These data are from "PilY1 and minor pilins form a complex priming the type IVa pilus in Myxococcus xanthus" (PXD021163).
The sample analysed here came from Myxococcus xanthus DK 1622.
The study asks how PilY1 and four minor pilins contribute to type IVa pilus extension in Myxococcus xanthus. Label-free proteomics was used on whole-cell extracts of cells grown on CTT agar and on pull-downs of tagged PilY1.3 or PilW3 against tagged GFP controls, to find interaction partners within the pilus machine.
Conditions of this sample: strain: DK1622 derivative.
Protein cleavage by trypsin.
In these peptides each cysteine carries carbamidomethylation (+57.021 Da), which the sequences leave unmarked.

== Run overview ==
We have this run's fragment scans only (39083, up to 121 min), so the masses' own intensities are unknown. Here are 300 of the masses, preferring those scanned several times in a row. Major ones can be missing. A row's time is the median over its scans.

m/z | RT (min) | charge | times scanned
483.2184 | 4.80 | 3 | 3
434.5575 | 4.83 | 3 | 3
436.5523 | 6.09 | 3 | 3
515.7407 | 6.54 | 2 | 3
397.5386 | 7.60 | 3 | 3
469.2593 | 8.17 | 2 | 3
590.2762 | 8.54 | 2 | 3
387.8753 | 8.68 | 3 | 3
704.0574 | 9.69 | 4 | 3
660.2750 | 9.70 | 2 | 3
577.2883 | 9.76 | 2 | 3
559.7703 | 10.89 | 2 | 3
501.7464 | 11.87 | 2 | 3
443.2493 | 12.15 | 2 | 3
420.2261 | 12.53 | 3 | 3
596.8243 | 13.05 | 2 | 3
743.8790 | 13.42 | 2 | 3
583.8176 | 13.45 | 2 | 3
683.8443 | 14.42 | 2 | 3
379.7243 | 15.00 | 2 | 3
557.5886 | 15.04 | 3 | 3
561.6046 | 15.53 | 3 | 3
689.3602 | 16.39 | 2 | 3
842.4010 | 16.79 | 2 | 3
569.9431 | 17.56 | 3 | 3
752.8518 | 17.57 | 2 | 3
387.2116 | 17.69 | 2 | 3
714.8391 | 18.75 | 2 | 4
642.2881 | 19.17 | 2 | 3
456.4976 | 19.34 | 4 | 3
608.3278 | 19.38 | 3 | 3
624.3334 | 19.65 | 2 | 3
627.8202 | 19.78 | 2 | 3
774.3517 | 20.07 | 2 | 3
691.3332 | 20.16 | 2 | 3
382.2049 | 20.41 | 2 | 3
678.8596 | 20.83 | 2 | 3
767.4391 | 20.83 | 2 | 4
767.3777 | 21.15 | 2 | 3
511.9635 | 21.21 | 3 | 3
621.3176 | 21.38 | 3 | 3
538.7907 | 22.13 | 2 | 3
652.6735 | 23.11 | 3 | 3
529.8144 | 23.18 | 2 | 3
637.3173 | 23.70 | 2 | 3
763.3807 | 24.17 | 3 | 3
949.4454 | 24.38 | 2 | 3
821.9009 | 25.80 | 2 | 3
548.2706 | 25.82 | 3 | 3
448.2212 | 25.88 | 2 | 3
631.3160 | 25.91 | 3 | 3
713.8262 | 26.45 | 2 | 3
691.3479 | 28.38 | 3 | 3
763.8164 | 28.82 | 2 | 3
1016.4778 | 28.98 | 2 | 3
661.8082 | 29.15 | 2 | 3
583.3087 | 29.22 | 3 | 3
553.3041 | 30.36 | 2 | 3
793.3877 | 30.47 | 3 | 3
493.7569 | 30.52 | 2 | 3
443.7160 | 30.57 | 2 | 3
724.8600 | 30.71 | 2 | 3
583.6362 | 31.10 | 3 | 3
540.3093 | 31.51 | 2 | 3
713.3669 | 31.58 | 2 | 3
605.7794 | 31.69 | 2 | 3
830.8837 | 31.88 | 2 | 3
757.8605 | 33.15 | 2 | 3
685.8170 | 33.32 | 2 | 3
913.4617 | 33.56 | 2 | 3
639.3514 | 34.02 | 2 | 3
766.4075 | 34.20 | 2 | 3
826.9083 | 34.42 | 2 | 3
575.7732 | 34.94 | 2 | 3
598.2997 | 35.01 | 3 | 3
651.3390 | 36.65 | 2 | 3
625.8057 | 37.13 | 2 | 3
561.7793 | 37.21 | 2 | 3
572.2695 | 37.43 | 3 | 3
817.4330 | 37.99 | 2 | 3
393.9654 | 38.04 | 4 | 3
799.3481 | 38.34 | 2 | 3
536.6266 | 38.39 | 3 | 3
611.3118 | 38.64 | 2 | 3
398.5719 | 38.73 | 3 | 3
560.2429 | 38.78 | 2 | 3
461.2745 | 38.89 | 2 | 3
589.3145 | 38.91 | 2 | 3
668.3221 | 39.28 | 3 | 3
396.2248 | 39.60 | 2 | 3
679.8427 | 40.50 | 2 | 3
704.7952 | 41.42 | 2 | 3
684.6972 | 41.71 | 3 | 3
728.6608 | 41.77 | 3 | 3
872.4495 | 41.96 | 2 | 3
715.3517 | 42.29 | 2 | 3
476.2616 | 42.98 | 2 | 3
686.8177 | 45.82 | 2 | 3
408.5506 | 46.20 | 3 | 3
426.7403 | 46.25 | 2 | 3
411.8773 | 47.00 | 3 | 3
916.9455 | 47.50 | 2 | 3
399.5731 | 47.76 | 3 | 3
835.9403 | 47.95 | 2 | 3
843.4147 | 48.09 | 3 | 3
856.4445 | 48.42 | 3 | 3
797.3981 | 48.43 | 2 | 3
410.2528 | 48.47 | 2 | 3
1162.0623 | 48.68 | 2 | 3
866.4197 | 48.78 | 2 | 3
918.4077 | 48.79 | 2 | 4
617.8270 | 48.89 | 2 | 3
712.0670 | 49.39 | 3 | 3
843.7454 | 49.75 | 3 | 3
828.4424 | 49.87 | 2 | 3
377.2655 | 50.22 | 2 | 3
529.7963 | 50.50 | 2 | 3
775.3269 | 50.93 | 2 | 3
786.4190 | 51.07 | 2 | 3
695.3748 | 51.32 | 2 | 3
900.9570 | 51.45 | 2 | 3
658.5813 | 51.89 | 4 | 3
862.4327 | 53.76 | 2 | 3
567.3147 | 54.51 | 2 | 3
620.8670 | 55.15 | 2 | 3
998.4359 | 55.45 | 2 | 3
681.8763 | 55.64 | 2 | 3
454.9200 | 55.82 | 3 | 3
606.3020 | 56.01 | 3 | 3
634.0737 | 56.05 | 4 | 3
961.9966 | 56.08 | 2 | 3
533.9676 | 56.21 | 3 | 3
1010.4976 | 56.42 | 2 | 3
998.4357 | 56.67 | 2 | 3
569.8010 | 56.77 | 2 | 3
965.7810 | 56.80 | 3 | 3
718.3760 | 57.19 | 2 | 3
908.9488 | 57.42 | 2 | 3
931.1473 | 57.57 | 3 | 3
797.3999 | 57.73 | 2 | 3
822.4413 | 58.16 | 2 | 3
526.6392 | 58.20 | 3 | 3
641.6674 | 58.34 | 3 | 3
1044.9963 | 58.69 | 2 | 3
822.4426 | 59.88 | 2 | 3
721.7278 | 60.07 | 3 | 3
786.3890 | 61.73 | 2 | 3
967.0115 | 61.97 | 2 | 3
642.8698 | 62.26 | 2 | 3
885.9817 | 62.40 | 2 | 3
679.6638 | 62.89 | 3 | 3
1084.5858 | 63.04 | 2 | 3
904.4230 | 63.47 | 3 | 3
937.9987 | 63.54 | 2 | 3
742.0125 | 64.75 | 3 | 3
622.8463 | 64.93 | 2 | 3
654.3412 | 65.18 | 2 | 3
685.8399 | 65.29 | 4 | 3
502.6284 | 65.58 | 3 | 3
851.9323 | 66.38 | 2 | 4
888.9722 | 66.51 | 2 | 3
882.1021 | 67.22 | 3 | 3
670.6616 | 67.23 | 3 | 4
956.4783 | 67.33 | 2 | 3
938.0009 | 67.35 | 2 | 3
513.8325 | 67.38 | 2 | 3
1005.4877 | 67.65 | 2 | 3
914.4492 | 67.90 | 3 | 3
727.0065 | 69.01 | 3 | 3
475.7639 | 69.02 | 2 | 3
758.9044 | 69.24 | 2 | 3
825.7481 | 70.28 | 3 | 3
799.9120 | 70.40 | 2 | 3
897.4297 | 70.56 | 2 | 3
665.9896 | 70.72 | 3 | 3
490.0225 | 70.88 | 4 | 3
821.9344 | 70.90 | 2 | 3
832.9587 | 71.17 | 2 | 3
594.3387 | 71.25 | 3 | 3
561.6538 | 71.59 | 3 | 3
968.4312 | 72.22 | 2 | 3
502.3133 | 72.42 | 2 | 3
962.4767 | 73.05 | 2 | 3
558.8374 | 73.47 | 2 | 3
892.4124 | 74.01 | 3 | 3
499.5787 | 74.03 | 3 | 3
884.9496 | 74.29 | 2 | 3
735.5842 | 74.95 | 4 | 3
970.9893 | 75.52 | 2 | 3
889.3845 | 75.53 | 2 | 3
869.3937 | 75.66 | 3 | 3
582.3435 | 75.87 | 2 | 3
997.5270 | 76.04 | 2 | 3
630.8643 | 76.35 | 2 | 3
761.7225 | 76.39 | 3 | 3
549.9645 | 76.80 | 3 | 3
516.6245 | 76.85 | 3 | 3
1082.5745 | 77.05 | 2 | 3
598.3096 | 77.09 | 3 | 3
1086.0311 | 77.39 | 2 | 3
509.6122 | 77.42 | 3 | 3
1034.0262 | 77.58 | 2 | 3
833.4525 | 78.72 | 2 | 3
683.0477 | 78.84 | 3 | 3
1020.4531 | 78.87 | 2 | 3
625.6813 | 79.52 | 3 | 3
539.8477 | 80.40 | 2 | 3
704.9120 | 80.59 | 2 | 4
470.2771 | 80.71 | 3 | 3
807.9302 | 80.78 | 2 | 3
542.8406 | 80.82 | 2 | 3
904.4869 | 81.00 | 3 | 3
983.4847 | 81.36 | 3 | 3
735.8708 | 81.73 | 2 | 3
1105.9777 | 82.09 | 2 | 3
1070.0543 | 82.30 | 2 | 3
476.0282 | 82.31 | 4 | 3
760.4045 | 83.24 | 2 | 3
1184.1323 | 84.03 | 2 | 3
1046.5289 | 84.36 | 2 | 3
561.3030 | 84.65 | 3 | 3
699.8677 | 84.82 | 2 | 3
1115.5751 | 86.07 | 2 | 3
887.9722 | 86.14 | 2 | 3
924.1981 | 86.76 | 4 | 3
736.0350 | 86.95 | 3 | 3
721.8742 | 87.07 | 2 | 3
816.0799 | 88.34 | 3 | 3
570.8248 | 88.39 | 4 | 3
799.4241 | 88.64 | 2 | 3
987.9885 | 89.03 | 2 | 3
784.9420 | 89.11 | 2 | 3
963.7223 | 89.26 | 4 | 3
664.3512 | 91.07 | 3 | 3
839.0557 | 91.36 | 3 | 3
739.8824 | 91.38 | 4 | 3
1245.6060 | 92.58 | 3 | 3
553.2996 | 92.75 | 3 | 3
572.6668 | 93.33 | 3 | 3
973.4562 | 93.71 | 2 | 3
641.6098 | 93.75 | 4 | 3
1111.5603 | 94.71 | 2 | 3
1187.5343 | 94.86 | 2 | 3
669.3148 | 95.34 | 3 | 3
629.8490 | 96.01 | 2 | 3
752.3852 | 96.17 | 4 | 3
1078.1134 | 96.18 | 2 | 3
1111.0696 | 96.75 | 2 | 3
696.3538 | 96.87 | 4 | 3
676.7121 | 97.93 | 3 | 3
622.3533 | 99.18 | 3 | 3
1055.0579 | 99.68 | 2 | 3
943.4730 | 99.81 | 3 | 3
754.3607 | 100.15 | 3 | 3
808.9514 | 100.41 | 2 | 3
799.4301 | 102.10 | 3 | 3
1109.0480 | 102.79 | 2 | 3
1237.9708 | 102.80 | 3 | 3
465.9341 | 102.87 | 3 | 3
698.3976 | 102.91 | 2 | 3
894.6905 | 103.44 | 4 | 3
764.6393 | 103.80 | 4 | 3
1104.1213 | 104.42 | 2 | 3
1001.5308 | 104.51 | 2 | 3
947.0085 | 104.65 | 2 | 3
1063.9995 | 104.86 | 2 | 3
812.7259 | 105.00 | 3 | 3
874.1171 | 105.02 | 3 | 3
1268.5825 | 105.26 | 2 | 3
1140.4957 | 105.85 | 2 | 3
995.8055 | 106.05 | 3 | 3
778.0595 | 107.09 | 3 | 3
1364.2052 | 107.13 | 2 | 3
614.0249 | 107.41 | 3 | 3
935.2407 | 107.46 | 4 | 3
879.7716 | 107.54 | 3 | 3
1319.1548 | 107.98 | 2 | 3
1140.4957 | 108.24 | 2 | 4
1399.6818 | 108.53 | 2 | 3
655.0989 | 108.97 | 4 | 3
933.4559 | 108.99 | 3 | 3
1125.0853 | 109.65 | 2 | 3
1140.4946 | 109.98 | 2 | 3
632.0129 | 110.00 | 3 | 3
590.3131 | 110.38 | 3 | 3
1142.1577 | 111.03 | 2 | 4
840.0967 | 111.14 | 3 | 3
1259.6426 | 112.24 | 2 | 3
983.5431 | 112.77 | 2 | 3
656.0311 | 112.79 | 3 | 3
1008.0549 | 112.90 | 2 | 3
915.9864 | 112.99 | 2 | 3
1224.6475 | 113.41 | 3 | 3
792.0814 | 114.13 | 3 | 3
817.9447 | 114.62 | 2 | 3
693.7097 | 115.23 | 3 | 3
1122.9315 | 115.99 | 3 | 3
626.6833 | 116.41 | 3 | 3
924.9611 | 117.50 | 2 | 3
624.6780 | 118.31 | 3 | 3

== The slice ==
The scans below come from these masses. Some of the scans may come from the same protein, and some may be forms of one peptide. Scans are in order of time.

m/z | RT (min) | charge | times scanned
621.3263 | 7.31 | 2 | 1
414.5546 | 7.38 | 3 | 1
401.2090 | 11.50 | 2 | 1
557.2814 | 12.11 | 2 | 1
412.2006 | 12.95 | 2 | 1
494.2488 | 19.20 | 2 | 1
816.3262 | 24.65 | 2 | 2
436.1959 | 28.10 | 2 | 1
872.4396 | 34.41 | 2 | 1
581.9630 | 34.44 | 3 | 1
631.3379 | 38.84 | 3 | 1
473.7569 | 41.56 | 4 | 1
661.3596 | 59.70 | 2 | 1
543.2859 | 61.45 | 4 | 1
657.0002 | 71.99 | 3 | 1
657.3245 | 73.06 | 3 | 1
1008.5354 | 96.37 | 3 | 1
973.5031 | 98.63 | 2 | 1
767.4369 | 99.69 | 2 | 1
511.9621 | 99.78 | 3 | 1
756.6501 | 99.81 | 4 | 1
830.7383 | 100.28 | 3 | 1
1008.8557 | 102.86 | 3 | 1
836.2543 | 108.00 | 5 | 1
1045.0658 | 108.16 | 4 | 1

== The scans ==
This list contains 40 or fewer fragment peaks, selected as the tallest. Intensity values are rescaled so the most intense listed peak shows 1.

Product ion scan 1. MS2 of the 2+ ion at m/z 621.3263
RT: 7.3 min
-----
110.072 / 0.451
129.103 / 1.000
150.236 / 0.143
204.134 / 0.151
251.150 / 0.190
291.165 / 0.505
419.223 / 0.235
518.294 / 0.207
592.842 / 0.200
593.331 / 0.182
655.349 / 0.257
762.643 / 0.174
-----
Peak annotations:
m/z 204.134: y_2
m/z 291.165: y_3
m/z 419.223: y_4
m/z 518.294: y_5
m/z 655.349: y_6
m/z 129.103: y_1-H2O
m/z 251.150: int(IH)
m/z 110.072: immonium H
Ranked matches:
- KDETIHVQSGK	high
Source protein: Cupin domain protein (MXAN_3503, Q1D6M6)

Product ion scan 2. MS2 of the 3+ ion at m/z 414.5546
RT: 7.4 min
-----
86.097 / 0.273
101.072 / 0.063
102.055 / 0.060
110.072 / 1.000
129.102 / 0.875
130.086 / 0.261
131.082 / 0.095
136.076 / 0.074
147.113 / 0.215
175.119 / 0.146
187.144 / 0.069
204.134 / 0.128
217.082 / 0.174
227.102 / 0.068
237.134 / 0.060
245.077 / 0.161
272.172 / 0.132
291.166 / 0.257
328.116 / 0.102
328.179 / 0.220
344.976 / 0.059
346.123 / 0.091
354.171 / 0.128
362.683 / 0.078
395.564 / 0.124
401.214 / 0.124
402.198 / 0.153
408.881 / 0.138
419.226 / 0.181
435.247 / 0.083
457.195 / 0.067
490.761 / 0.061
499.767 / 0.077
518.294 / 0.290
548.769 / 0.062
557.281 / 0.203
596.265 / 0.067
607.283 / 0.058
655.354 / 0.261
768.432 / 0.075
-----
Same neutral mass as scan 1, at another charge and at about the same time. Shared peaks include scan 1's y_2, y_3, y_4, y_5 and y_6.
Peak annotations:
m/z 147.113: y_1
m/z 204.134: y_2
m/z 291.166: y_3
m/z 419.226: y_4
m/z 518.294: y_5
m/z 655.354: y_6
m/z 328.179: y_6++
m/z 768.432: y_7
m/z 435.247: y_8++
m/z 499.767: y_9++
m/z 557.281: y_10++
m/z 362.683: b_6++
m/z 129.102: y_1-H2O
m/z 130.086: y_1-NH3
m/z 401.214: y_4-H2O
m/z 402.198: y_4-NH3
m/z 490.761: y_9-H2O++
m/z 548.769: y_10-NH3++
m/z 227.102: b_2-NH3
m/z 457.195: b_4-NH3
m/z 354.171: b_6-NH3++
m/z 408.881: precursor-NH3+++
m/z 217.082: int(DE-CO)
m/z 237.134: int(HV)
m/z 245.077: int(DE)
m/z 328.116: int(DET-H2O)
m/z 346.123: int(DET)
m/z 86.097: immonium L/I
m/z 101.072: immonium Q
m/z 102.055: immonium E
m/z 110.072: immonium H
Ranked matches:
- KDETIHVQSGK	high
Source protein: Cupin domain protein (MXAN_3503, Q1D6M6)

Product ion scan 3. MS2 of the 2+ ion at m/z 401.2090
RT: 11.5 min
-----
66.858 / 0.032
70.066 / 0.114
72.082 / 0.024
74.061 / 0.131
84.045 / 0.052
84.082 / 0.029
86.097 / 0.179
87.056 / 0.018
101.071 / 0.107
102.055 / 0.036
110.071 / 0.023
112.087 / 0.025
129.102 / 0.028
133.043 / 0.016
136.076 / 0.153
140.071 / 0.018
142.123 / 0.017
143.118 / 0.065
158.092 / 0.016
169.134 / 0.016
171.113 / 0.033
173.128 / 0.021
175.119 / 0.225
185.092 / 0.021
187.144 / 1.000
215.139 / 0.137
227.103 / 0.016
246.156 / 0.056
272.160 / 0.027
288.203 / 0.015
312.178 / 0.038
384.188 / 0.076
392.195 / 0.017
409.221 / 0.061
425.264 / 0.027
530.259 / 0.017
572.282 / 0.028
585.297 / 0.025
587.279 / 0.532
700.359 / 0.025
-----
Peak annotations:
m/z 175.119: y_1
m/z 530.259: y_4
m/z 587.279: y_5
m/z 700.359: y_6
m/z 215.139: b_2
m/z 272.160: b_3
m/z 158.092: y_1-NH3
m/z 384.188: y_3-NH3
m/z 74.061: a_1
m/z 187.144: a_2
m/z 143.118: int(LG-CO)
m/z 171.113: int(LG)
m/z 227.103: int(EP)
m/z 70.066: immonium P
m/z 84.045: immonium E-H2O
m/z 86.097: immonium L/I
m/z 102.055: immonium E
m/z 112.087: immonium R-NH3
Ranked matches:
- TLGEPER	fairly high
Source protein: Serine--tRNA ligase (serS, Q1DAZ4)

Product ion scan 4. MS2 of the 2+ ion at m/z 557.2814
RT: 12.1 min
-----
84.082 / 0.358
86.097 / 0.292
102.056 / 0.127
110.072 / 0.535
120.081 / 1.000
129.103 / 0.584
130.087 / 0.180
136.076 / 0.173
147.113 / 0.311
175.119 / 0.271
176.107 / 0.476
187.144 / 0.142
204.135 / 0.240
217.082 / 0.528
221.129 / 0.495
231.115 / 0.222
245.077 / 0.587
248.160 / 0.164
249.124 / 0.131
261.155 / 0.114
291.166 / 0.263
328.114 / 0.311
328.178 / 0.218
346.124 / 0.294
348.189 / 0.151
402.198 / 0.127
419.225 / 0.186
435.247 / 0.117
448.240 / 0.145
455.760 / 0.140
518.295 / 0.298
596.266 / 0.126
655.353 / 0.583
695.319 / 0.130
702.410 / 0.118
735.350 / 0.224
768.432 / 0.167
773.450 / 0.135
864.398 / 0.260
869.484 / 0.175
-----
Relative to scan 1, the neutral mass is about 128.09 Da lighter. The peaks in common include that scan's y_2, y_3, y_4, y_5 and y_6.
Peak annotations:
m/z 147.113: y_1
m/z 204.135: y_2
m/z 291.166: y_3
m/z 419.225: y_4
m/z 518.295: y_5
m/z 655.353: y_6
m/z 328.178: y_6++
m/z 768.432: y_7
m/z 869.484: y_8
m/z 435.247: y_8++
m/z 245.077: b_2
m/z 346.124: b_3
m/z 596.266: b_5
m/z 129.103: y_1-H2O
m/z 130.087: y_1-NH3
m/z 402.198: y_4-NH3
m/z 328.114: b_3-H2O
m/z 217.082: a_2
m/z 84.082: immonium K-NH3
m/z 86.097: immonium L/I
m/z 102.056: immonium E
m/z 110.072: immonium H
Ranked matches:
- DETIHVQSGK	high
Source protein: Cupin domain protein (MXAN_3503, Q1D6M6)
Likely also present: M(ox)GHAGAIISGGK (2+), giving y_3 261.155, y_4 348.189, y_8 702.410, y_9 773.450

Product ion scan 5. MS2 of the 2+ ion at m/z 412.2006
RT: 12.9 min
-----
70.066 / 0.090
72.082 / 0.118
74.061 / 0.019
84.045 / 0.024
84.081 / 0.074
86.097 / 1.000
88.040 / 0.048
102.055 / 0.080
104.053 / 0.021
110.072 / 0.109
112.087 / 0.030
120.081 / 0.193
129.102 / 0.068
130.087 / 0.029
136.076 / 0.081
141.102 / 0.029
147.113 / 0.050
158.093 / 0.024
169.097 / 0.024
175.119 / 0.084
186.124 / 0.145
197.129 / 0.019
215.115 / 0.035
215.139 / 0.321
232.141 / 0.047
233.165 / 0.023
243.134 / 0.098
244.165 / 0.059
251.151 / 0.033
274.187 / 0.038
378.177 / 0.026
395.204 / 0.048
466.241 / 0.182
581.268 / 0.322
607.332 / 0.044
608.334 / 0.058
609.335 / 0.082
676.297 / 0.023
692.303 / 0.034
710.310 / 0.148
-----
Peak annotations:
m/z 175.119: y_1
m/z 232.141: y_2
m/z 395.204: y_3
m/z 466.241: y_4
m/z 581.268: y_5
m/z 710.310: y_6
m/z 243.134: b_2
m/z 158.093: y_1-NH3
m/z 215.115: y_2-NH3
m/z 378.177: y_3-NH3
m/z 692.303: y_6-H2O
m/z 215.139: a_2
m/z 84.045: immonium E-H2O
m/z 86.097: immonium L/I
m/z 88.040: immonium D
m/z 102.055: immonium E
m/z 112.087: immonium R-NH3
m/z 136.076: immonium Y
Ranked matches:
- LEDAYGR	high
Source protein: Cupin domain protein (MXAN_3503, Q1D6M6)

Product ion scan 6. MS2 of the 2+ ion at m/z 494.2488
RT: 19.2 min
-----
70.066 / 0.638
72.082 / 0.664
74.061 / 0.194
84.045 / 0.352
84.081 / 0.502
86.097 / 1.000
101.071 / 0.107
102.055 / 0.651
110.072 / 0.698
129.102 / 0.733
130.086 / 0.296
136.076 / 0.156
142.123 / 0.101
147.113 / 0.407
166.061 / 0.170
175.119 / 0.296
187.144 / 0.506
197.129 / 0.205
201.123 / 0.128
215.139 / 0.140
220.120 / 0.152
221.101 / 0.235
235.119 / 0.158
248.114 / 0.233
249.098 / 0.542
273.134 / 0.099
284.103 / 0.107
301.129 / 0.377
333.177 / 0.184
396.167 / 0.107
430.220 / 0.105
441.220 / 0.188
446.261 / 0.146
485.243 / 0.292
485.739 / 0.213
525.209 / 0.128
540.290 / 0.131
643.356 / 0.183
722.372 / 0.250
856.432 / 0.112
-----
Peak annotations:
m/z 147.113: y_1
m/z 333.177: y_3
m/z 446.261: y_4
m/z 722.372: y_6
m/z 430.220: y_7++
m/z 129.102: y_1-H2O
m/z 130.086: y_1-NH3
m/z 248.114: b_2-H2O
m/z 249.098: b_2-NH3
m/z 396.167: b_3-NH3
m/z 525.209: b_4-NH3
m/z 101.071: a_1
m/z 485.243: precursor-H2O++
m/z 485.739: precursor-NH3++
m/z 84.045: immonium E-H2O
m/z 84.081: immonium K-NH3
m/z 86.097: immonium L/I
m/z 102.055: immonium E
m/z 110.072: immonium H
Ranked matches:
- QHFELGEK	high
Source protein: Serine--tRNA ligase (serS, Q1DAZ4)

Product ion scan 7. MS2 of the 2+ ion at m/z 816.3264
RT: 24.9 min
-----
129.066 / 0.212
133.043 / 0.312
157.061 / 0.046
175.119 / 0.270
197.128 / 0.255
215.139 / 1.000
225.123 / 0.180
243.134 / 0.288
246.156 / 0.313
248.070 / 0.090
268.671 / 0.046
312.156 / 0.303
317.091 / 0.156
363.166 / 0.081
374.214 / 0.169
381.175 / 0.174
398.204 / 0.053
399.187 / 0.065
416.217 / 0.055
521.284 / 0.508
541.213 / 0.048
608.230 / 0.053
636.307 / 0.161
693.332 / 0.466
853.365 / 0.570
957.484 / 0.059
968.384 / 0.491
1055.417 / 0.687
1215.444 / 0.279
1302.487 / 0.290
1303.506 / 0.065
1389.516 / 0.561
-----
Peak annotations:
m/z 175.119: y_1
m/z 246.156: y_2
m/z 374.214: y_3
m/z 521.284: y_4
m/z 636.307: y_5
m/z 693.332: y_6
m/z 853.365: y_7
m/z 968.384: y_8
m/z 1055.417: y_9
m/z 1215.444: y_10
m/z 608.230: y_10++
m/z 1302.487: y_11
m/z 1389.516: y_12
m/z 243.134: b_2
m/z 225.123: b_2-H2O
m/z 312.156: b_3-H2O
m/z 399.187: b_4-H2O
m/z 215.139: a_2
m/z 248.070: int(SC)
m/z 133.043: immonium C(cam)
Ranked matches:
- EISSCSDCGDFQAR	high
Source protein: Serine--tRNA ligase (serS, Q1DAZ4)

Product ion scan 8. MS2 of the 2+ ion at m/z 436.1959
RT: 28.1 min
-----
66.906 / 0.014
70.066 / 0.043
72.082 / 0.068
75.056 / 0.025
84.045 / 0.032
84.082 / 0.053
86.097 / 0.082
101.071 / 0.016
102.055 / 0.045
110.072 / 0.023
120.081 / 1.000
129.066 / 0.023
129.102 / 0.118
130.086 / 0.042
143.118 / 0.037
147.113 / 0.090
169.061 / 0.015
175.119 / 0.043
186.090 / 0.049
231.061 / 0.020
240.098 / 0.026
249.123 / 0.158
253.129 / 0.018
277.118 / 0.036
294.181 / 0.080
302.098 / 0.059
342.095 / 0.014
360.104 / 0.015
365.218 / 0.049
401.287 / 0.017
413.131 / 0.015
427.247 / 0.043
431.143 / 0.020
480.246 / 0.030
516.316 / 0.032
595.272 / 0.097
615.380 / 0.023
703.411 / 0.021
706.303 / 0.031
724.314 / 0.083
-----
Peak annotations:
m/z 147.113: y_1
m/z 294.181: y_2
m/z 365.218: y_3
m/z 480.246: y_4
m/z 595.272: y_5
m/z 724.314: y_6
m/z 277.118: b_2
m/z 129.102: y_1-H2O
m/z 130.086: y_1-NH3
m/z 706.303: y_6-H2O
m/z 249.123: a_2
m/z 231.061: int(DD)
m/z 302.098: int(DDA)
m/z 342.095: int(EDD-H2O)
m/z 360.104: int(EDD)
m/z 431.143: int(EDDA)
m/z 84.045: immonium E-H2O
m/z 84.082: immonium K-NH3
m/z 102.055: immonium E
m/z 120.081: immonium F
Ranked matches:
- FEDDAFK	high
Source protein: Serine--tRNA ligase (serS, Q1DAZ4)

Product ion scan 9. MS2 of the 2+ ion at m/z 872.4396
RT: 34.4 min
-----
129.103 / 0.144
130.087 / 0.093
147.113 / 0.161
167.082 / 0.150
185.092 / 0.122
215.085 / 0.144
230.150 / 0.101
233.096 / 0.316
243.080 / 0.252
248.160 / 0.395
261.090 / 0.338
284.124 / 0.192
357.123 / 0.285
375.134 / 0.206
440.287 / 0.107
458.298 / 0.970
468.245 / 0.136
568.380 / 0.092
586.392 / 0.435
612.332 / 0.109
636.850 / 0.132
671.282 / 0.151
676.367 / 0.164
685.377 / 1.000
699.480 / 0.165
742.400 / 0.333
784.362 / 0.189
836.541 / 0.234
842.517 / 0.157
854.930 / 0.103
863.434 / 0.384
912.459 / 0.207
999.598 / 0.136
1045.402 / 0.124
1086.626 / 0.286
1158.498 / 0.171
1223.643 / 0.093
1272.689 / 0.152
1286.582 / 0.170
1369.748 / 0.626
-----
Peak annotations:
m/z 147.113: y_1
m/z 248.160: y_2
m/z 458.298: y_4
m/z 586.392: y_5
m/z 699.480: y_6
m/z 836.541: y_7
m/z 999.598: y_8
m/z 1086.626: y_9
m/z 1272.689: y_11
m/z 636.850: y_11++
m/z 1369.748: y_12
m/z 685.377: y_12++
m/z 742.400: y_13++
m/z 261.090: b_2
m/z 375.134: b_3
m/z 1045.402: b_9
m/z 1158.498: b_10
m/z 1286.582: b_11
m/z 129.103: y_1-H2O
m/z 130.087: y_1-NH3
m/z 230.150: y_2-H2O
m/z 440.287: y_4-H2O
m/z 568.380: y_5-H2O
m/z 676.367: y_12-H2O++
m/z 243.080: b_2-H2O
m/z 357.123: b_3-H2O
m/z 233.096: a_2
m/z 863.434: precursor-H2O++
m/z 284.124: int(PGE)
m/z 671.282: int(PGESYH)
Ranked matches:
- EMNPGESYHIKPLTK	high
Source protein: Cupin domain protein (MXAN_3503, Q1D6M6)

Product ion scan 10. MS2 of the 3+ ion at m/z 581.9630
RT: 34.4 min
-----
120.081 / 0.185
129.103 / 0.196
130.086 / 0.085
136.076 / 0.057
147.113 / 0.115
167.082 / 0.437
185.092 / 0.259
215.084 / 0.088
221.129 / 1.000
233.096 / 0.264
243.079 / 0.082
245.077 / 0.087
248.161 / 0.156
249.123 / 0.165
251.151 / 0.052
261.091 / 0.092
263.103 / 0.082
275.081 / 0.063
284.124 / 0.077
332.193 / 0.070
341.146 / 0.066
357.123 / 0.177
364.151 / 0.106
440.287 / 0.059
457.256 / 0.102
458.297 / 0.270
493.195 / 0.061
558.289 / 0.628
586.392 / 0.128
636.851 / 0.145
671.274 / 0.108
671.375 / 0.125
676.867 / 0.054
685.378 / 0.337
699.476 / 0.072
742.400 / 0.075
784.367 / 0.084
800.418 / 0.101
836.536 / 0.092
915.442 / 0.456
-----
The same neutral mass as scan 9, in a different charge state and at about the same time. Shared peaks include that scan's y_2, y_4, y_5, y_6, y_7, y_11++, y_12++ and y_13++.
Peak annotations:
m/z 147.113: y_1
m/z 248.161: y_2
m/z 458.297: y_4
m/z 586.392: y_5
m/z 699.476: y_6
m/z 836.536: y_7
m/z 636.851: y_11++
m/z 685.378: y_12++
m/z 457.256: y_12+++
m/z 742.400: y_13++
m/z 261.091: b_2
m/z 129.103: y_1-H2O
m/z 130.086: y_1-NH3
m/z 440.287: y_4-H2O
m/z 676.867: y_12-NH3++
m/z 243.079: b_2-H2O
m/z 357.123: b_3-H2O
m/z 233.096: a_2
m/z 284.124: int(PGE)
m/z 671.274: int(PGESYH)
m/z 136.076: immonium Y
Ranked matches:
- EMNPGESYHIKPLTK	high
Source protein: Cupin domain protein (MXAN_3503, Q1D6M6)
Likely also present: TFDELPENAK (2+), giving b_2 249.123, y_3 332.193, b_3 364.151, b_4 493.195, y_5 558.289, y_6 671.375, y_7 800.418, y_8 915.442

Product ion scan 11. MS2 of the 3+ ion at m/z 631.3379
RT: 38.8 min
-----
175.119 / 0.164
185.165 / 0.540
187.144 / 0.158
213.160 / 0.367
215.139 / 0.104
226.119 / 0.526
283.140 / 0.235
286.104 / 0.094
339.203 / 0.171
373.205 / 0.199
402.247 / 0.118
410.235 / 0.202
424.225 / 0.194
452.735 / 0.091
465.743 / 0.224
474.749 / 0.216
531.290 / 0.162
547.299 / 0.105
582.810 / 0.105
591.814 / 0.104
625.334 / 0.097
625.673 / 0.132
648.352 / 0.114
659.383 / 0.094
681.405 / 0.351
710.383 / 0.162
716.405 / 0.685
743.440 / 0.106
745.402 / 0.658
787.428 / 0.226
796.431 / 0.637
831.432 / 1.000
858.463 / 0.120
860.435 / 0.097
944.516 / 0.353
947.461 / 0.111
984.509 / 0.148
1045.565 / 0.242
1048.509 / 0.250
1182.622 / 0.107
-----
Peak annotations:
m/z 175.119: y_1
m/z 402.247: y_4
m/z 659.383: y_7
m/z 716.405: y_8
m/z 831.432: y_9
m/z 944.516: y_10
m/z 1045.565: y_11
m/z 1182.622: y_12
m/z 591.814: y_12++
m/z 796.431: y_16++
m/z 710.383: b_7
m/z 424.225: b_8++
m/z 474.749: b_9++
m/z 531.290: b_10++
m/z 582.810: y_12-H2O++
m/z 787.428: y_16-H2O++
m/z 283.140: b_3-H2O
m/z 465.743: b_9-H2O++
m/z 625.334: precursor-H2O+++
m/z 187.144: int(TL-CO)
m/z 215.139: int(TL)
m/z 226.119: int(PQ)
m/z 339.203: int(PQL)
m/z 547.299: int(PQLAH)
m/z 625.673: precursor-H2O+++ iso1
Ranked matches:
- GDKPQLAHTLN(deam)GSGLAVGR	high
Source protein: Serine--tRNA ligase (serS, Q1DAZ4)

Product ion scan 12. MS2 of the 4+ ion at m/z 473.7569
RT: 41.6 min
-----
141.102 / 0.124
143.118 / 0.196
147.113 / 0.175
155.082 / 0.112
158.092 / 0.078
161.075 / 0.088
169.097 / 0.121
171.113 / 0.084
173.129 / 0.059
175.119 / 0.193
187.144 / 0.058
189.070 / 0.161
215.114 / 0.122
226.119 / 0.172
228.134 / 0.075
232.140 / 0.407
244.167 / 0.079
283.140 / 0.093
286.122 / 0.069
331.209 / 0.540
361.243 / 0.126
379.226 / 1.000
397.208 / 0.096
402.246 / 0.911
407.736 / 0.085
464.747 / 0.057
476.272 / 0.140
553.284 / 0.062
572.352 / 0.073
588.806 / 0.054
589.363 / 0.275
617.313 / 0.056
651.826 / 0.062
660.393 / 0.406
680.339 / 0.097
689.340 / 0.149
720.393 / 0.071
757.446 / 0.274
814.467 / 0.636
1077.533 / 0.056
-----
Peak annotations:
m/z 175.119: y_1
m/z 232.140: y_2
m/z 331.209: y_3
m/z 402.246: y_4
m/z 572.352: y_6
m/z 588.806: b_11++
m/z 617.313: b_12++
m/z 689.340: b_14++
m/z 158.092: y_1-NH3
m/z 215.114: y_2-NH3
m/z 283.140: b_3-H2O
m/z 651.826: b_13-H2O++
m/z 680.339: b_14-H2O++
m/z 228.134: int(AVG)
Ranked matches:
- GDKPQLAHTLN(deam)GSGLAVGR	medium
Source protein: Serine--tRNA ligase (serS, Q1DAZ4), if the peptide is right

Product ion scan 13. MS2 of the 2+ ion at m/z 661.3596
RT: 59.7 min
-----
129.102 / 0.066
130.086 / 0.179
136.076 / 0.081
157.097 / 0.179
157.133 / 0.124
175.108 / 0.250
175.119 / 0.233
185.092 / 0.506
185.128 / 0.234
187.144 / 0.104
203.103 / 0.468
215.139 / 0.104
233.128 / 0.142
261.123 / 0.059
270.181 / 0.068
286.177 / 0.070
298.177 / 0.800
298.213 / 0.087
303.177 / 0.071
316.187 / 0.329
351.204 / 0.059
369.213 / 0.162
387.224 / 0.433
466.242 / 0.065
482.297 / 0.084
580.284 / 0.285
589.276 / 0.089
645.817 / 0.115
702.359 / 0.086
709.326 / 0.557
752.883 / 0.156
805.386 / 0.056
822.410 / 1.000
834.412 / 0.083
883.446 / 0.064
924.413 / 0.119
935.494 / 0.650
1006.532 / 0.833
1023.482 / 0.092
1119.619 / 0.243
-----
Peak annotations:
m/z 175.119: y_1
m/z 303.177: y_2
m/z 466.242: y_3
m/z 580.284: y_4
m/z 709.326: y_5
m/z 822.410: y_6
m/z 935.494: y_7
m/z 1006.532: y_8
m/z 1119.619: y_9
m/z 203.103: b_2
m/z 316.187: b_3
m/z 387.224: b_4
m/z 805.386: y_6-NH3
m/z 185.092: b_2-H2O
m/z 298.177: b_3-H2O
m/z 369.213: b_4-H2O
m/z 482.297: b_5-H2O
m/z 175.108: a_2
m/z 157.133: int(IA-CO)
m/z 185.128: int(IA)
m/z 187.144: int(TI-CO)
m/z 215.139: int(TI)
m/z 286.177: int(TIA)
m/z 298.213: int(IAI)
m/z 136.076: immonium Y
Ranked matches:
- TTIAILENYQR	high
Source protein: Serine--tRNA ligase (serS, Q1DAZ4)

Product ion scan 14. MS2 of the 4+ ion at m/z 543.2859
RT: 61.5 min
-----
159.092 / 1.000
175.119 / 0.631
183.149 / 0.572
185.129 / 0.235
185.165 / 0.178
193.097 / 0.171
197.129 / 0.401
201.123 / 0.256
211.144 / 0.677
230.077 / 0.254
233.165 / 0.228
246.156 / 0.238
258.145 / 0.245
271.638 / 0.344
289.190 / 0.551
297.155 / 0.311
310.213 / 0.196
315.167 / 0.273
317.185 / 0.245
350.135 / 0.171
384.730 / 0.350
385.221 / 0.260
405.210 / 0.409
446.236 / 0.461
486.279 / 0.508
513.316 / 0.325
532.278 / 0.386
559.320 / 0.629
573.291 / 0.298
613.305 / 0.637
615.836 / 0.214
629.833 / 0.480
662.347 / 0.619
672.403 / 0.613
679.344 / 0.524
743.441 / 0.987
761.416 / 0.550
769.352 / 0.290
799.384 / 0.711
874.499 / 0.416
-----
Peak annotations:
m/z 175.119: y_1
m/z 405.210: y_3
m/z 271.638: y_4++
m/z 613.305: y_5
m/z 799.384: y_6
m/z 385.221: b_3
m/z 513.316: b_4
m/z 573.291: b_9++
m/z 629.833: b_10++
m/z 350.135: int(GYE)
m/z 159.092: immonium W
Ranked matches:
- RVEKPWGYELIWAHTER	high
Source protein: Cupin domain protein (MXAN_3503, Q1D6M6)
Likely also present: GDGLALLAEAR (2+), giving b_3 230.077, y_2 246.156, y_4 446.236, y_5 559.320, y_6 672.403, y_7 743.441

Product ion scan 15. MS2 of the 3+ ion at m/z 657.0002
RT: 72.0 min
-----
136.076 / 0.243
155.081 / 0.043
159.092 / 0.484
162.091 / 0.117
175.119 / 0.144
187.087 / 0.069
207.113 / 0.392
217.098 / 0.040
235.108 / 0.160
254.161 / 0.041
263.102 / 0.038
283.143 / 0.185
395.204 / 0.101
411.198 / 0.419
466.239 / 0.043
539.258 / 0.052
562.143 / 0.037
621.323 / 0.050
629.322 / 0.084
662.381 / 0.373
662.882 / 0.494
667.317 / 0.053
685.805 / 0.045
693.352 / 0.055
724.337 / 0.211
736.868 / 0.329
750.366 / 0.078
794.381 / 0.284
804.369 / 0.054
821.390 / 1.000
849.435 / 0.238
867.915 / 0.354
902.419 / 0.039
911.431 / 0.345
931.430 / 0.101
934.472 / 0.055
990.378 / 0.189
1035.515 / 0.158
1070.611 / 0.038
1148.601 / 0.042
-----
Peak annotations:
m/z 175.119: y_1
m/z 539.258: y_4
m/z 667.317: y_5
m/z 724.337: y_6
m/z 821.390: y_7
m/z 411.198: y_7++
m/z 934.472: y_8
m/z 621.323: b_5
m/z 750.366: b_6
m/z 849.435: b_7
m/z 1035.515: b_8
m/z 1148.601: b_9
m/z 804.369: y_7-NH3
m/z 155.081: int(PG)
m/z 136.076: immonium Y
m/z 159.092: immonium W
Ranked matches:
- KTYDIEVWLPGQNSYR	high
Source protein: Serine--tRNA ligase (serS, Q1DAZ4)

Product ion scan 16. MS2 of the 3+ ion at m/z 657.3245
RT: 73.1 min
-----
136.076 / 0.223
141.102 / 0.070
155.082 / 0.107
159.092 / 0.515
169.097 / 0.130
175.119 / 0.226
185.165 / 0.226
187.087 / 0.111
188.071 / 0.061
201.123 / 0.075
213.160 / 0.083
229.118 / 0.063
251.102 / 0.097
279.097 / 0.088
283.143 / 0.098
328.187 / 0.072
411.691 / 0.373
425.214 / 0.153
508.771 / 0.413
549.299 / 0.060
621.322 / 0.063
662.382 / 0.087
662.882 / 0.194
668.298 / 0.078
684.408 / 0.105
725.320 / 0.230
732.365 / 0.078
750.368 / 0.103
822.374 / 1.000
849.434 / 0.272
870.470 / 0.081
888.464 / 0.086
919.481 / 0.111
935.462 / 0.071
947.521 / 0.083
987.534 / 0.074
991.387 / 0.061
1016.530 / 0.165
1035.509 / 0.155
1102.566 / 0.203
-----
Compared with scan 15, this peptide measures about 0.97 Da heavier. Recurring here: that scan's b_5, b_6, b_7, b_8 and y_1. Shifted by that mass, divided by the ion's charge: scan 15's y_5 to 668.298, y_6 to 725.320, y_7 to 822.374, y_7++ to 411.691, y_8 to 935.462.
Peak annotations:
m/z 175.119: y_1
m/z 425.214: y_3
m/z 668.298: y_5
m/z 725.320: y_6
m/z 822.374: y_7
m/z 411.691: y_7++
m/z 935.462: y_8
m/z 621.322: b_5
m/z 750.368: b_6
m/z 849.434: b_7
m/z 1035.509: b_8
m/z 155.082: int(PG)
m/z 201.123: int(DI-CO)
m/z 229.118: int(DI)
m/z 251.102: int(SY)
m/z 279.097: int(YD)
m/z 136.076: immonium Y
m/z 159.092: immonium W
Ranked matches:
- KTYDIEVWLPGQN(deam)SYR	fairly high
Source protein: Serine--tRNA ligase (serS, Q1DAZ4)

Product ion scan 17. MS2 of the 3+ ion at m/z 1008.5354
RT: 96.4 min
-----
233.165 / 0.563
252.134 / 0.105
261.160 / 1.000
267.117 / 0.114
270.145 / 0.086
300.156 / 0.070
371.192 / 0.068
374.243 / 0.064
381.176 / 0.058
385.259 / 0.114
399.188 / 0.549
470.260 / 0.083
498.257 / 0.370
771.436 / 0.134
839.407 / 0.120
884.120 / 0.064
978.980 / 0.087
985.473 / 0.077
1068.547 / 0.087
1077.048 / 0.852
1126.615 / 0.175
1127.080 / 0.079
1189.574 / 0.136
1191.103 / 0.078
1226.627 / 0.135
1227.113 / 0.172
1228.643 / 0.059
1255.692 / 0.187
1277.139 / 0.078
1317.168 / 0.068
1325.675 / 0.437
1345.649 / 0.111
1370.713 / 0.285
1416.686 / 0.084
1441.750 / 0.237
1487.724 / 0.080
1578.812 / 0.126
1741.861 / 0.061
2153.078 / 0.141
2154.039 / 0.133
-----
Peak annotations:
m/z 385.259: y_3
m/z 771.436: y_7
m/z 1255.692: y_11
m/z 1370.713: y_12
m/z 1441.750: y_13
m/z 1578.812: y_14
m/z 1741.861: y_15
m/z 978.980: y_17++
m/z 2153.078: y_19
m/z 1077.048: y_19++
m/z 1191.103: y_21++
m/z 1226.627: y_22++
m/z 1277.139: y_23++
m/z 1325.675: y_24++
m/z 884.120: y_24+++
m/z 261.160: b_2
m/z 374.243: b_3
m/z 1127.080: b_20++
m/z 1068.547: y_19-NH3++
m/z 1317.168: y_24-NH3++
m/z 233.165: a_2
m/z 252.134: int(PTA-H2O)
m/z 270.145: int(PTA)
m/z 300.156: int(AEV)
m/z 399.188: int(PTAE)
m/z 498.257: int(PTAEV)
Ranked matches:
- FLIPTAEVPVTNYHADEILEGESLPIR	fairly high
Source protein: Serine--tRNA ligase (serS, Q1DAZ4)

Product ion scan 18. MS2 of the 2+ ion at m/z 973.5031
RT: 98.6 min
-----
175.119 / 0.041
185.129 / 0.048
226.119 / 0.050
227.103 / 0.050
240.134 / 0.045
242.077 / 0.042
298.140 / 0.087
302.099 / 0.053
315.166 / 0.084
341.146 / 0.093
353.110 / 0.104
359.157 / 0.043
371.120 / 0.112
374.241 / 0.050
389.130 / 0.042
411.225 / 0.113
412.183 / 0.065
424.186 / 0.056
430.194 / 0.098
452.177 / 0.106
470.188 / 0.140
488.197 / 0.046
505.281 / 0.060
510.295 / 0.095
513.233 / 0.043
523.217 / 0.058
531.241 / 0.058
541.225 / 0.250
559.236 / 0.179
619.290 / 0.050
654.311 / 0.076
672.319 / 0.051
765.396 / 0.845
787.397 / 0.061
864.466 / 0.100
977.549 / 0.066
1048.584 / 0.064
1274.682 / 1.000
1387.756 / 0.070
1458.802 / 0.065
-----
Peak annotations:
m/z 374.241: y_4
m/z 505.281: y_5
m/z 765.396: y_7
m/z 864.466: y_8
m/z 977.549: y_9
m/z 1048.584: y_10
m/z 1274.682: y_12
m/z 1387.756: y_13
m/z 1458.802: y_14
m/z 302.099: b_3
m/z 389.130: b_4
m/z 488.197: b_5
m/z 559.236: b_6
m/z 672.319: b_7
m/z 371.120: b_4-H2O
m/z 470.188: b_5-H2O
m/z 541.225: b_6-H2O
m/z 654.311: b_7-H2O
m/z 531.241: a_6
m/z 185.129: int(AI)
m/z 227.103: int(PE)
m/z 298.140: int(PEA)
m/z 315.166: int(GSVA)
m/z 359.157: int(DGSV)
m/z 411.225: int(AIPE)
m/z 510.295: int(PEALV)
m/z 619.290: int(PYMGGL)
Ranked matches:
- EDGSVAIPEALVPYMGGLK	high
Source protein: Serine--tRNA ligase (serS, Q1DAZ4)

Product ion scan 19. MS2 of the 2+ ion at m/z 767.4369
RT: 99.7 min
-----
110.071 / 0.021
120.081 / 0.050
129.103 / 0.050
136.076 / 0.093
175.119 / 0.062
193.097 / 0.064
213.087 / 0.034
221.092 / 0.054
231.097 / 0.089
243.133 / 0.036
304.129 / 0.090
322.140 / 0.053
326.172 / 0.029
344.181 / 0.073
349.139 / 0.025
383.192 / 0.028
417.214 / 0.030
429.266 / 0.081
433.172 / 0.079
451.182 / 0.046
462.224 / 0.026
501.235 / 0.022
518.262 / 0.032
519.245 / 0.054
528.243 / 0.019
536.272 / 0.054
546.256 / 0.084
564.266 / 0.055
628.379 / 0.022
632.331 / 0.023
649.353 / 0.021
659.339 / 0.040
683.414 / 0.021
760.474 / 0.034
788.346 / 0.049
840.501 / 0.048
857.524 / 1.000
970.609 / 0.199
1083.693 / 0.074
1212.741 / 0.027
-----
Peak annotations:
m/z 175.119: y_1
m/z 760.474: y_6
m/z 857.524: y_7
m/z 429.266: y_7++
m/z 970.609: y_8
m/z 1083.693: y_9
m/z 1212.741: y_10
m/z 221.092: b_2
m/z 322.140: b_3
m/z 451.182: b_4
m/z 564.266: b_5
m/z 840.501: y_7-NH3
m/z 304.129: b_3-H2O
m/z 433.172: b_4-H2O
m/z 546.256: b_5-H2O
m/z 659.339: b_6-H2O
m/z 193.097: a_2
m/z 536.272: a_5
m/z 213.087: int(TE-H2O)
m/z 231.097: int(TE)
m/z 243.133: int(EL)
m/z 326.172: int(TEL-H2O)
m/z 344.181: int(TEL)
m/z 683.414: int(PPYLVL)
m/z 136.076: immonium Y
Ranked matches:
- GYTELLPPYLVLR	high
Source protein: Serine--tRNA ligase (serS, Q1DAZ4)

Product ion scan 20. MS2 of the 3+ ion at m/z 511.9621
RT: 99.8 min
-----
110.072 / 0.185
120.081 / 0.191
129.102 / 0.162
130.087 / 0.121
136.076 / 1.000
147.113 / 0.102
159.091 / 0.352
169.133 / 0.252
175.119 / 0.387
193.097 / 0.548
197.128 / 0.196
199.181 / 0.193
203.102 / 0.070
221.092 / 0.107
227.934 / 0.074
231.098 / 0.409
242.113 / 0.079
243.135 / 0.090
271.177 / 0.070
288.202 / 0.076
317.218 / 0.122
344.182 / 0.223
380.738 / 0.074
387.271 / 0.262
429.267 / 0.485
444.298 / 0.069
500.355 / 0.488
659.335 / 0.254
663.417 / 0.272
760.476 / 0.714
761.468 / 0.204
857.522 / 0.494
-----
Same neutral mass as scan 19, at another charge and at about the same time. Shared peaks include scan 19's b_2, y_1, y_6, y_7 and y_7++.
Peak annotations:
m/z 175.119: y_1
m/z 288.202: y_2
m/z 387.271: y_3
m/z 500.355: y_4
m/z 663.417: y_5
m/z 760.476: y_6
m/z 380.738: y_6++
m/z 857.522: y_7
m/z 429.267: y_7++
m/z 221.092: b_2
m/z 271.177: y_2-NH3
m/z 659.335: b_6-H2O
m/z 193.097: a_2
m/z 203.102: int(TE-CO)
m/z 231.098: int(TE)
m/z 243.135: int(EL)
m/z 344.182: int(TEL)
m/z 136.076: immonium Y
Ranked matches:
- GYTELLPPYLVLR	high
Source protein: Serine--tRNA ligase (serS, Q1DAZ4)

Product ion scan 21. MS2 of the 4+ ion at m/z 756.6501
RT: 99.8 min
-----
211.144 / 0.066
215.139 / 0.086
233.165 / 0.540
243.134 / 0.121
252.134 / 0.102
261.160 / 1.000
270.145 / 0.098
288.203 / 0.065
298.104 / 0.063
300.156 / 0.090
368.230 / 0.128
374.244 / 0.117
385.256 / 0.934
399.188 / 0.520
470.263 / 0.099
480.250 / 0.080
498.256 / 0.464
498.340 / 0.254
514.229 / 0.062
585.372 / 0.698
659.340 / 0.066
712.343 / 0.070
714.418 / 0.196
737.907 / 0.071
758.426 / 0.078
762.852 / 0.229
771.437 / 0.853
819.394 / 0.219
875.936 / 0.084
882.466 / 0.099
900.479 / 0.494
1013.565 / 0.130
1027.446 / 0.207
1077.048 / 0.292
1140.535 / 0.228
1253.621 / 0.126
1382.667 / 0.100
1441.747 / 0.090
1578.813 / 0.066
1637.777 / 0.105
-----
The same neutral mass as scan 17, in a different charge state, but 3 min later. Shared peaks include that scan's b_2, b_3, y_3, y_7, y_13, y_14 and y_19++.
Peak annotations:
m/z 288.203: y_2
m/z 385.256: y_3
m/z 498.340: y_4
m/z 585.372: y_5
m/z 714.418: y_6
m/z 771.437: y_7
m/z 900.479: y_8
m/z 1013.565: y_9
m/z 1441.747: y_13
m/z 1578.813: y_14
m/z 1077.048: y_19++
m/z 261.160: b_2
m/z 374.244: b_3
m/z 368.230: y_3-NH3
m/z 882.466: y_8-H2O
m/z 875.936: b_16-H2O++
m/z 233.165: a_2
m/z 211.144: int(IP)
m/z 215.139: int(EI-CO)
m/z 243.134: int(EI)
m/z 252.134: int(PTA-H2O)
m/z 270.145: int(PTA)
m/z 300.156: int(AEV)
m/z 399.188: int(PTAE)
m/z 498.256: int(PTAEV)
m/z 712.343: int(PVTNYH)
Ranked matches:
- FLIPTAEVPVTNYHADEILEGESLPIR	high
Source protein: Serine--tRNA ligase (serS, Q1DAZ4)

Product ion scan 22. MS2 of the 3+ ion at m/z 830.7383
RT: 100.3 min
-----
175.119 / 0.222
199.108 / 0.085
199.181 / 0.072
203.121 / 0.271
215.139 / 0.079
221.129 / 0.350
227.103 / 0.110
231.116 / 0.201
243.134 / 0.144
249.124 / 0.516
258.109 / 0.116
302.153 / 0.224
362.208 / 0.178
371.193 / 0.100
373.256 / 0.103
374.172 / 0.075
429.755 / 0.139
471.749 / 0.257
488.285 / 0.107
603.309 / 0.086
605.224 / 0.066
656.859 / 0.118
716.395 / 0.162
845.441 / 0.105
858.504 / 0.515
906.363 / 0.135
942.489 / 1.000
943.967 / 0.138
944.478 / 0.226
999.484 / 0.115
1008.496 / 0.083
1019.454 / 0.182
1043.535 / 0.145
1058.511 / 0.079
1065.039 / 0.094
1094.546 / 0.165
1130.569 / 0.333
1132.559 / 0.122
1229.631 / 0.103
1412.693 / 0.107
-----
Peak annotations:
m/z 175.119: y_1
m/z 373.256: y_3
m/z 488.285: y_4
m/z 603.309: y_5
m/z 716.395: y_6
m/z 845.441: y_7
m/z 942.489: y_8
m/z 471.749: y_8++
m/z 1043.535: y_9
m/z 1130.569: y_10
m/z 1229.631: y_11
m/z 231.116: b_2
m/z 302.153: b_3
m/z 906.363: b_8
m/z 1019.454: b_9
m/z 203.121: a_2
m/z 199.108: int(TP)
m/z 215.139: int(LT)
m/z 227.103: int(PE)
m/z 243.134: int(LE)
Ranked matches:
- MVALTDCDILEVSTPELDDVVR	high
Source protein: Cupin domain protein (MXAN_3503, Q1D6M6)

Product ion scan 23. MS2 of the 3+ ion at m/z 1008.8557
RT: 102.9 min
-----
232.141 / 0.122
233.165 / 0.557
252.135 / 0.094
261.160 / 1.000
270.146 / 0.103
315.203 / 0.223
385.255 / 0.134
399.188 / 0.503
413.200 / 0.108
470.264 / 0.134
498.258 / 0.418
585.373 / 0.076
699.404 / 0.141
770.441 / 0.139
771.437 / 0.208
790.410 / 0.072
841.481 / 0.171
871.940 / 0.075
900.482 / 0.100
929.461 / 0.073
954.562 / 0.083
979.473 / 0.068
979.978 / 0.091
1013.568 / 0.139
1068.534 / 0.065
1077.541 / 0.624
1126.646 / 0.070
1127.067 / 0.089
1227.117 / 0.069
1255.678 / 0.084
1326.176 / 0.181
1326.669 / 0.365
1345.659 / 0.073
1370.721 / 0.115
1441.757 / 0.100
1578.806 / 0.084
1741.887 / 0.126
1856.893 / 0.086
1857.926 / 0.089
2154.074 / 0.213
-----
Relative to scan 17, the neutral mass is about 0.96 Da heavier. Shared peaks include that scan's b_2, y_3, y_7, y_11, y_12, y_13, y_14 and y_15. Shifted by that mass, divided by the ion's charge: that scan's y_17++ to 979.473, y_19 to 2154.074, y_19++ to 1077.541, y_22++ to 1227.117, y_24++ to 1326.176.
Peak annotations:
m/z 385.255: y_3
m/z 585.373: y_5
m/z 771.437: y_7
m/z 900.482: y_8
m/z 1013.568: y_9
m/z 1126.646: y_10
m/z 1255.678: y_11
m/z 1370.721: y_12
m/z 1441.757: y_13
m/z 1578.806: y_14
m/z 1741.887: y_15
m/z 1856.893: y_16
m/z 979.473: y_17++
m/z 2154.074: y_19
m/z 1077.541: y_19++
m/z 1127.067: y_20++
m/z 1227.117: y_22++
m/z 1326.176: y_24++
m/z 261.160: b_2
m/z 1068.534: y_19-H2O++
m/z 233.165: a_2
m/z 252.135: int(PTA-H2O)
m/z 270.146: int(PTA)
m/z 399.188: int(PTAE)
m/z 498.258: int(PTAEV)
m/z 979.978: y_17++ iso1
m/z 1326.669: y_24++ iso1
Ranked matches:
- FLIPTAEVPVTN(deam)YHADEILEGESLPIR	fairly high
Source protein: Serine--tRNA ligase (serS, Q1DAZ4)

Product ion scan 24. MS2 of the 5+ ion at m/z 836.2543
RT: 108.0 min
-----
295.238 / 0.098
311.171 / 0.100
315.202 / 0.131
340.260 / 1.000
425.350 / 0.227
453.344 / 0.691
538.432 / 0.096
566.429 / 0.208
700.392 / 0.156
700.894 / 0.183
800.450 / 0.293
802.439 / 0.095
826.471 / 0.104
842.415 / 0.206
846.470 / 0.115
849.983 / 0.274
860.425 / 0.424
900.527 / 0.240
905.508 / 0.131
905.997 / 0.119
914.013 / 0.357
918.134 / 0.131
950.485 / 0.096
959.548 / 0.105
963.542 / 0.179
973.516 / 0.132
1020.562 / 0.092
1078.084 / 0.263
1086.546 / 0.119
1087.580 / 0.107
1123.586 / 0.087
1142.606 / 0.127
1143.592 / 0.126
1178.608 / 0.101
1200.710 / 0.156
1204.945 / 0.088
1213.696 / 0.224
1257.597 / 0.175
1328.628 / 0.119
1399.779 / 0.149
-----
Peak annotations:
m/z 315.202: y_3
m/z 900.527: y_8
m/z 1213.696: y_11
m/z 1399.779: y_12
m/z 700.392: y_12++
m/z 800.450: y_14++
m/z 849.983: y_15++
m/z 914.013: y_16++
m/z 963.542: y_17++
m/z 1020.562: y_18++
m/z 1078.084: y_19++
m/z 1142.606: y_20++
m/z 918.134: y_26+++
m/z 340.260: b_3
m/z 453.344: b_4
m/z 566.429: b_5
m/z 826.471: b_15++
m/z 905.508: y_16-NH3++
m/z 846.470: b_16-NH3++
m/z 425.350: a_4
m/z 538.432: a_5
m/z 311.171: int(PNV)
m/z 700.894: y_12++ iso1
Ranked matches:
- ILLLIPNVPHESVPEGGGAEDNVQVSIWGQKPDLLFAPK	fairly high
Source protein: Serine--tRNA ligase (serS, Q1DAZ4)

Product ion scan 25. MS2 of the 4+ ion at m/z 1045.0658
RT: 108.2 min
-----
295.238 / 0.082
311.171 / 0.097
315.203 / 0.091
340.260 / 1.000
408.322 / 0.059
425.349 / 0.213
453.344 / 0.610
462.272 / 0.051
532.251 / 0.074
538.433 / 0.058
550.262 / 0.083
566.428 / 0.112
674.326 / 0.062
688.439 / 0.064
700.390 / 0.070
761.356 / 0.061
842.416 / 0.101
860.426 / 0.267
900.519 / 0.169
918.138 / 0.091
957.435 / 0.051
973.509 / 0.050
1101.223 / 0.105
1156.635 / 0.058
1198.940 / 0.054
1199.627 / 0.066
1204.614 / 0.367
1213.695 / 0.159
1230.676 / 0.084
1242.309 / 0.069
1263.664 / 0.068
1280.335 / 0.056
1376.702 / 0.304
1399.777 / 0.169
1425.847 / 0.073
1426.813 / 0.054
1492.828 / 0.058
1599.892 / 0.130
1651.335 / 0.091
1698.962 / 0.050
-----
Same neutral mass as scan 24, at another charge and at about the same time. The peaks in common include that scan's b_4, b_5, y_3, y_8, y_11, y_12, y_12++ and y_26+++.
Peak annotations:
m/z 315.203: y_3
m/z 462.272: y_4
m/z 688.439: y_6
m/z 900.519: y_8
m/z 1213.695: y_11
m/z 1399.777: y_12
m/z 700.390: y_12++
m/z 1599.892: y_14
m/z 1698.962: y_15
m/z 1263.664: y_24++
m/z 1376.702: y_26++
m/z 918.138: y_26+++
m/z 1651.335: y_31++
m/z 1101.223: y_31+++
m/z 1204.614: y_34+++
m/z 1242.309: y_35+++
m/z 340.260: b_3
m/z 453.344: b_4
m/z 566.428: b_5
m/z 1425.847: b_13
m/z 425.349: a_4
m/z 538.433: a_5
m/z 311.171: int(PNV)
m/z 550.262: int(PHESV)
m/z 674.326: int(PNVPHE)
Ranked matches:
- ILLLIPNVPHESVPEGGGAEDNVQVSIWGQKPDLLFAPK	fairly high
Source protein: Serine--tRNA ligase (serS, Q1DAZ4)

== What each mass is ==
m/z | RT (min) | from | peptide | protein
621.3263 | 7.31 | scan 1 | KDETIHVQSGK | Cupin domain protein (Q1D6M6)
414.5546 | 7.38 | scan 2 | KDETIHVQSGK | Cupin domain protein (Q1D6M6)
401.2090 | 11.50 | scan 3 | TLGEPER | serS
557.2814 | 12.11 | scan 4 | DETIHVQSGK | Cupin domain protein (Q1D6M6)
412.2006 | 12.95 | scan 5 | LEDAYGR | Cupin domain protein (Q1D6M6)
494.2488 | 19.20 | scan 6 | QHFELGEK | serS
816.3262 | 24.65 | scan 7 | EISSCSDCGDFQAR | serS
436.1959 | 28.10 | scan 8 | FEDDAFK | serS
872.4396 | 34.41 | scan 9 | EMNPGESYHIKPLTK | Cupin domain protein (Q1D6M6)
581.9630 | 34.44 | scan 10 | EMNPGESYHIKPLTK | Cupin domain protein (Q1D6M6)
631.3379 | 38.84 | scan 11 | GDKPQLAHTLN(deam)GSGLAVGR | serS
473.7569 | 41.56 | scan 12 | GDKPQLAHTLN(deam)GSGLAVGR (uncertain) | serS, if the peptide is right
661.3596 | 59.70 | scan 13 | TTIAILENYQR | serS
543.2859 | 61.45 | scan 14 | RVEKPWGYELIWAHTER | Cupin domain protein (Q1D6M6)
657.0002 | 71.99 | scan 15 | KTYDIEVWLPGQNSYR | serS
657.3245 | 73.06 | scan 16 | KTYDIEVWLPGQN(deam)SYR | serS
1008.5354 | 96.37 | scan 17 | FLIPTAEVPVTNYHADEILEGESLPIR | serS
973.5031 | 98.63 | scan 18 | EDGSVAIPEALVPYMGGLK | serS
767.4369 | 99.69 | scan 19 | GYTELLPPYLVLR | serS
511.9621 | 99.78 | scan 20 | GYTELLPPYLVLR | serS
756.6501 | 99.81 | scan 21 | FLIPTAEVPVTNYHADEILEGESLPIR | serS
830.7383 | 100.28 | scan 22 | MVALTDCDILEVSTPELDDVVR | Cupin domain protein (Q1D6M6)
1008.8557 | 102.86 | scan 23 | FLIPTAEVPVTN(deam)YHADEILEGESLPIR | serS
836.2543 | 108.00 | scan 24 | ILLLIPNVPHESVPEGGGAEDNVQVSIWGQKPDLLFAPK | serS
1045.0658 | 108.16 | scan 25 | ILLLIPNVPHESVPEGGGAEDNVQVSIWGQKPDLLFAPK | serS

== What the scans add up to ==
- Scans 1, 2, 4, 5, 9, 10, 14 and 22: 6 peptides of Cupin domain protein (MXAN_3503, Q1D6M6). These scans cover residues 6-22, 44-54, 69-83 and 86-114 of its 120 residues.
- Scans 3, 6, 7, 8, 11, 13, 15, 16, 17, 18, 19, 20, 21, 23, 24 and 25: 11 peptides of Serine--tRNA ligase (serS, Q1DAZ4). These scans cover residues 100-146, 189-201, 213-253, 333-362 and 373-421 of its 426 residues. Scan 12 may belong here too.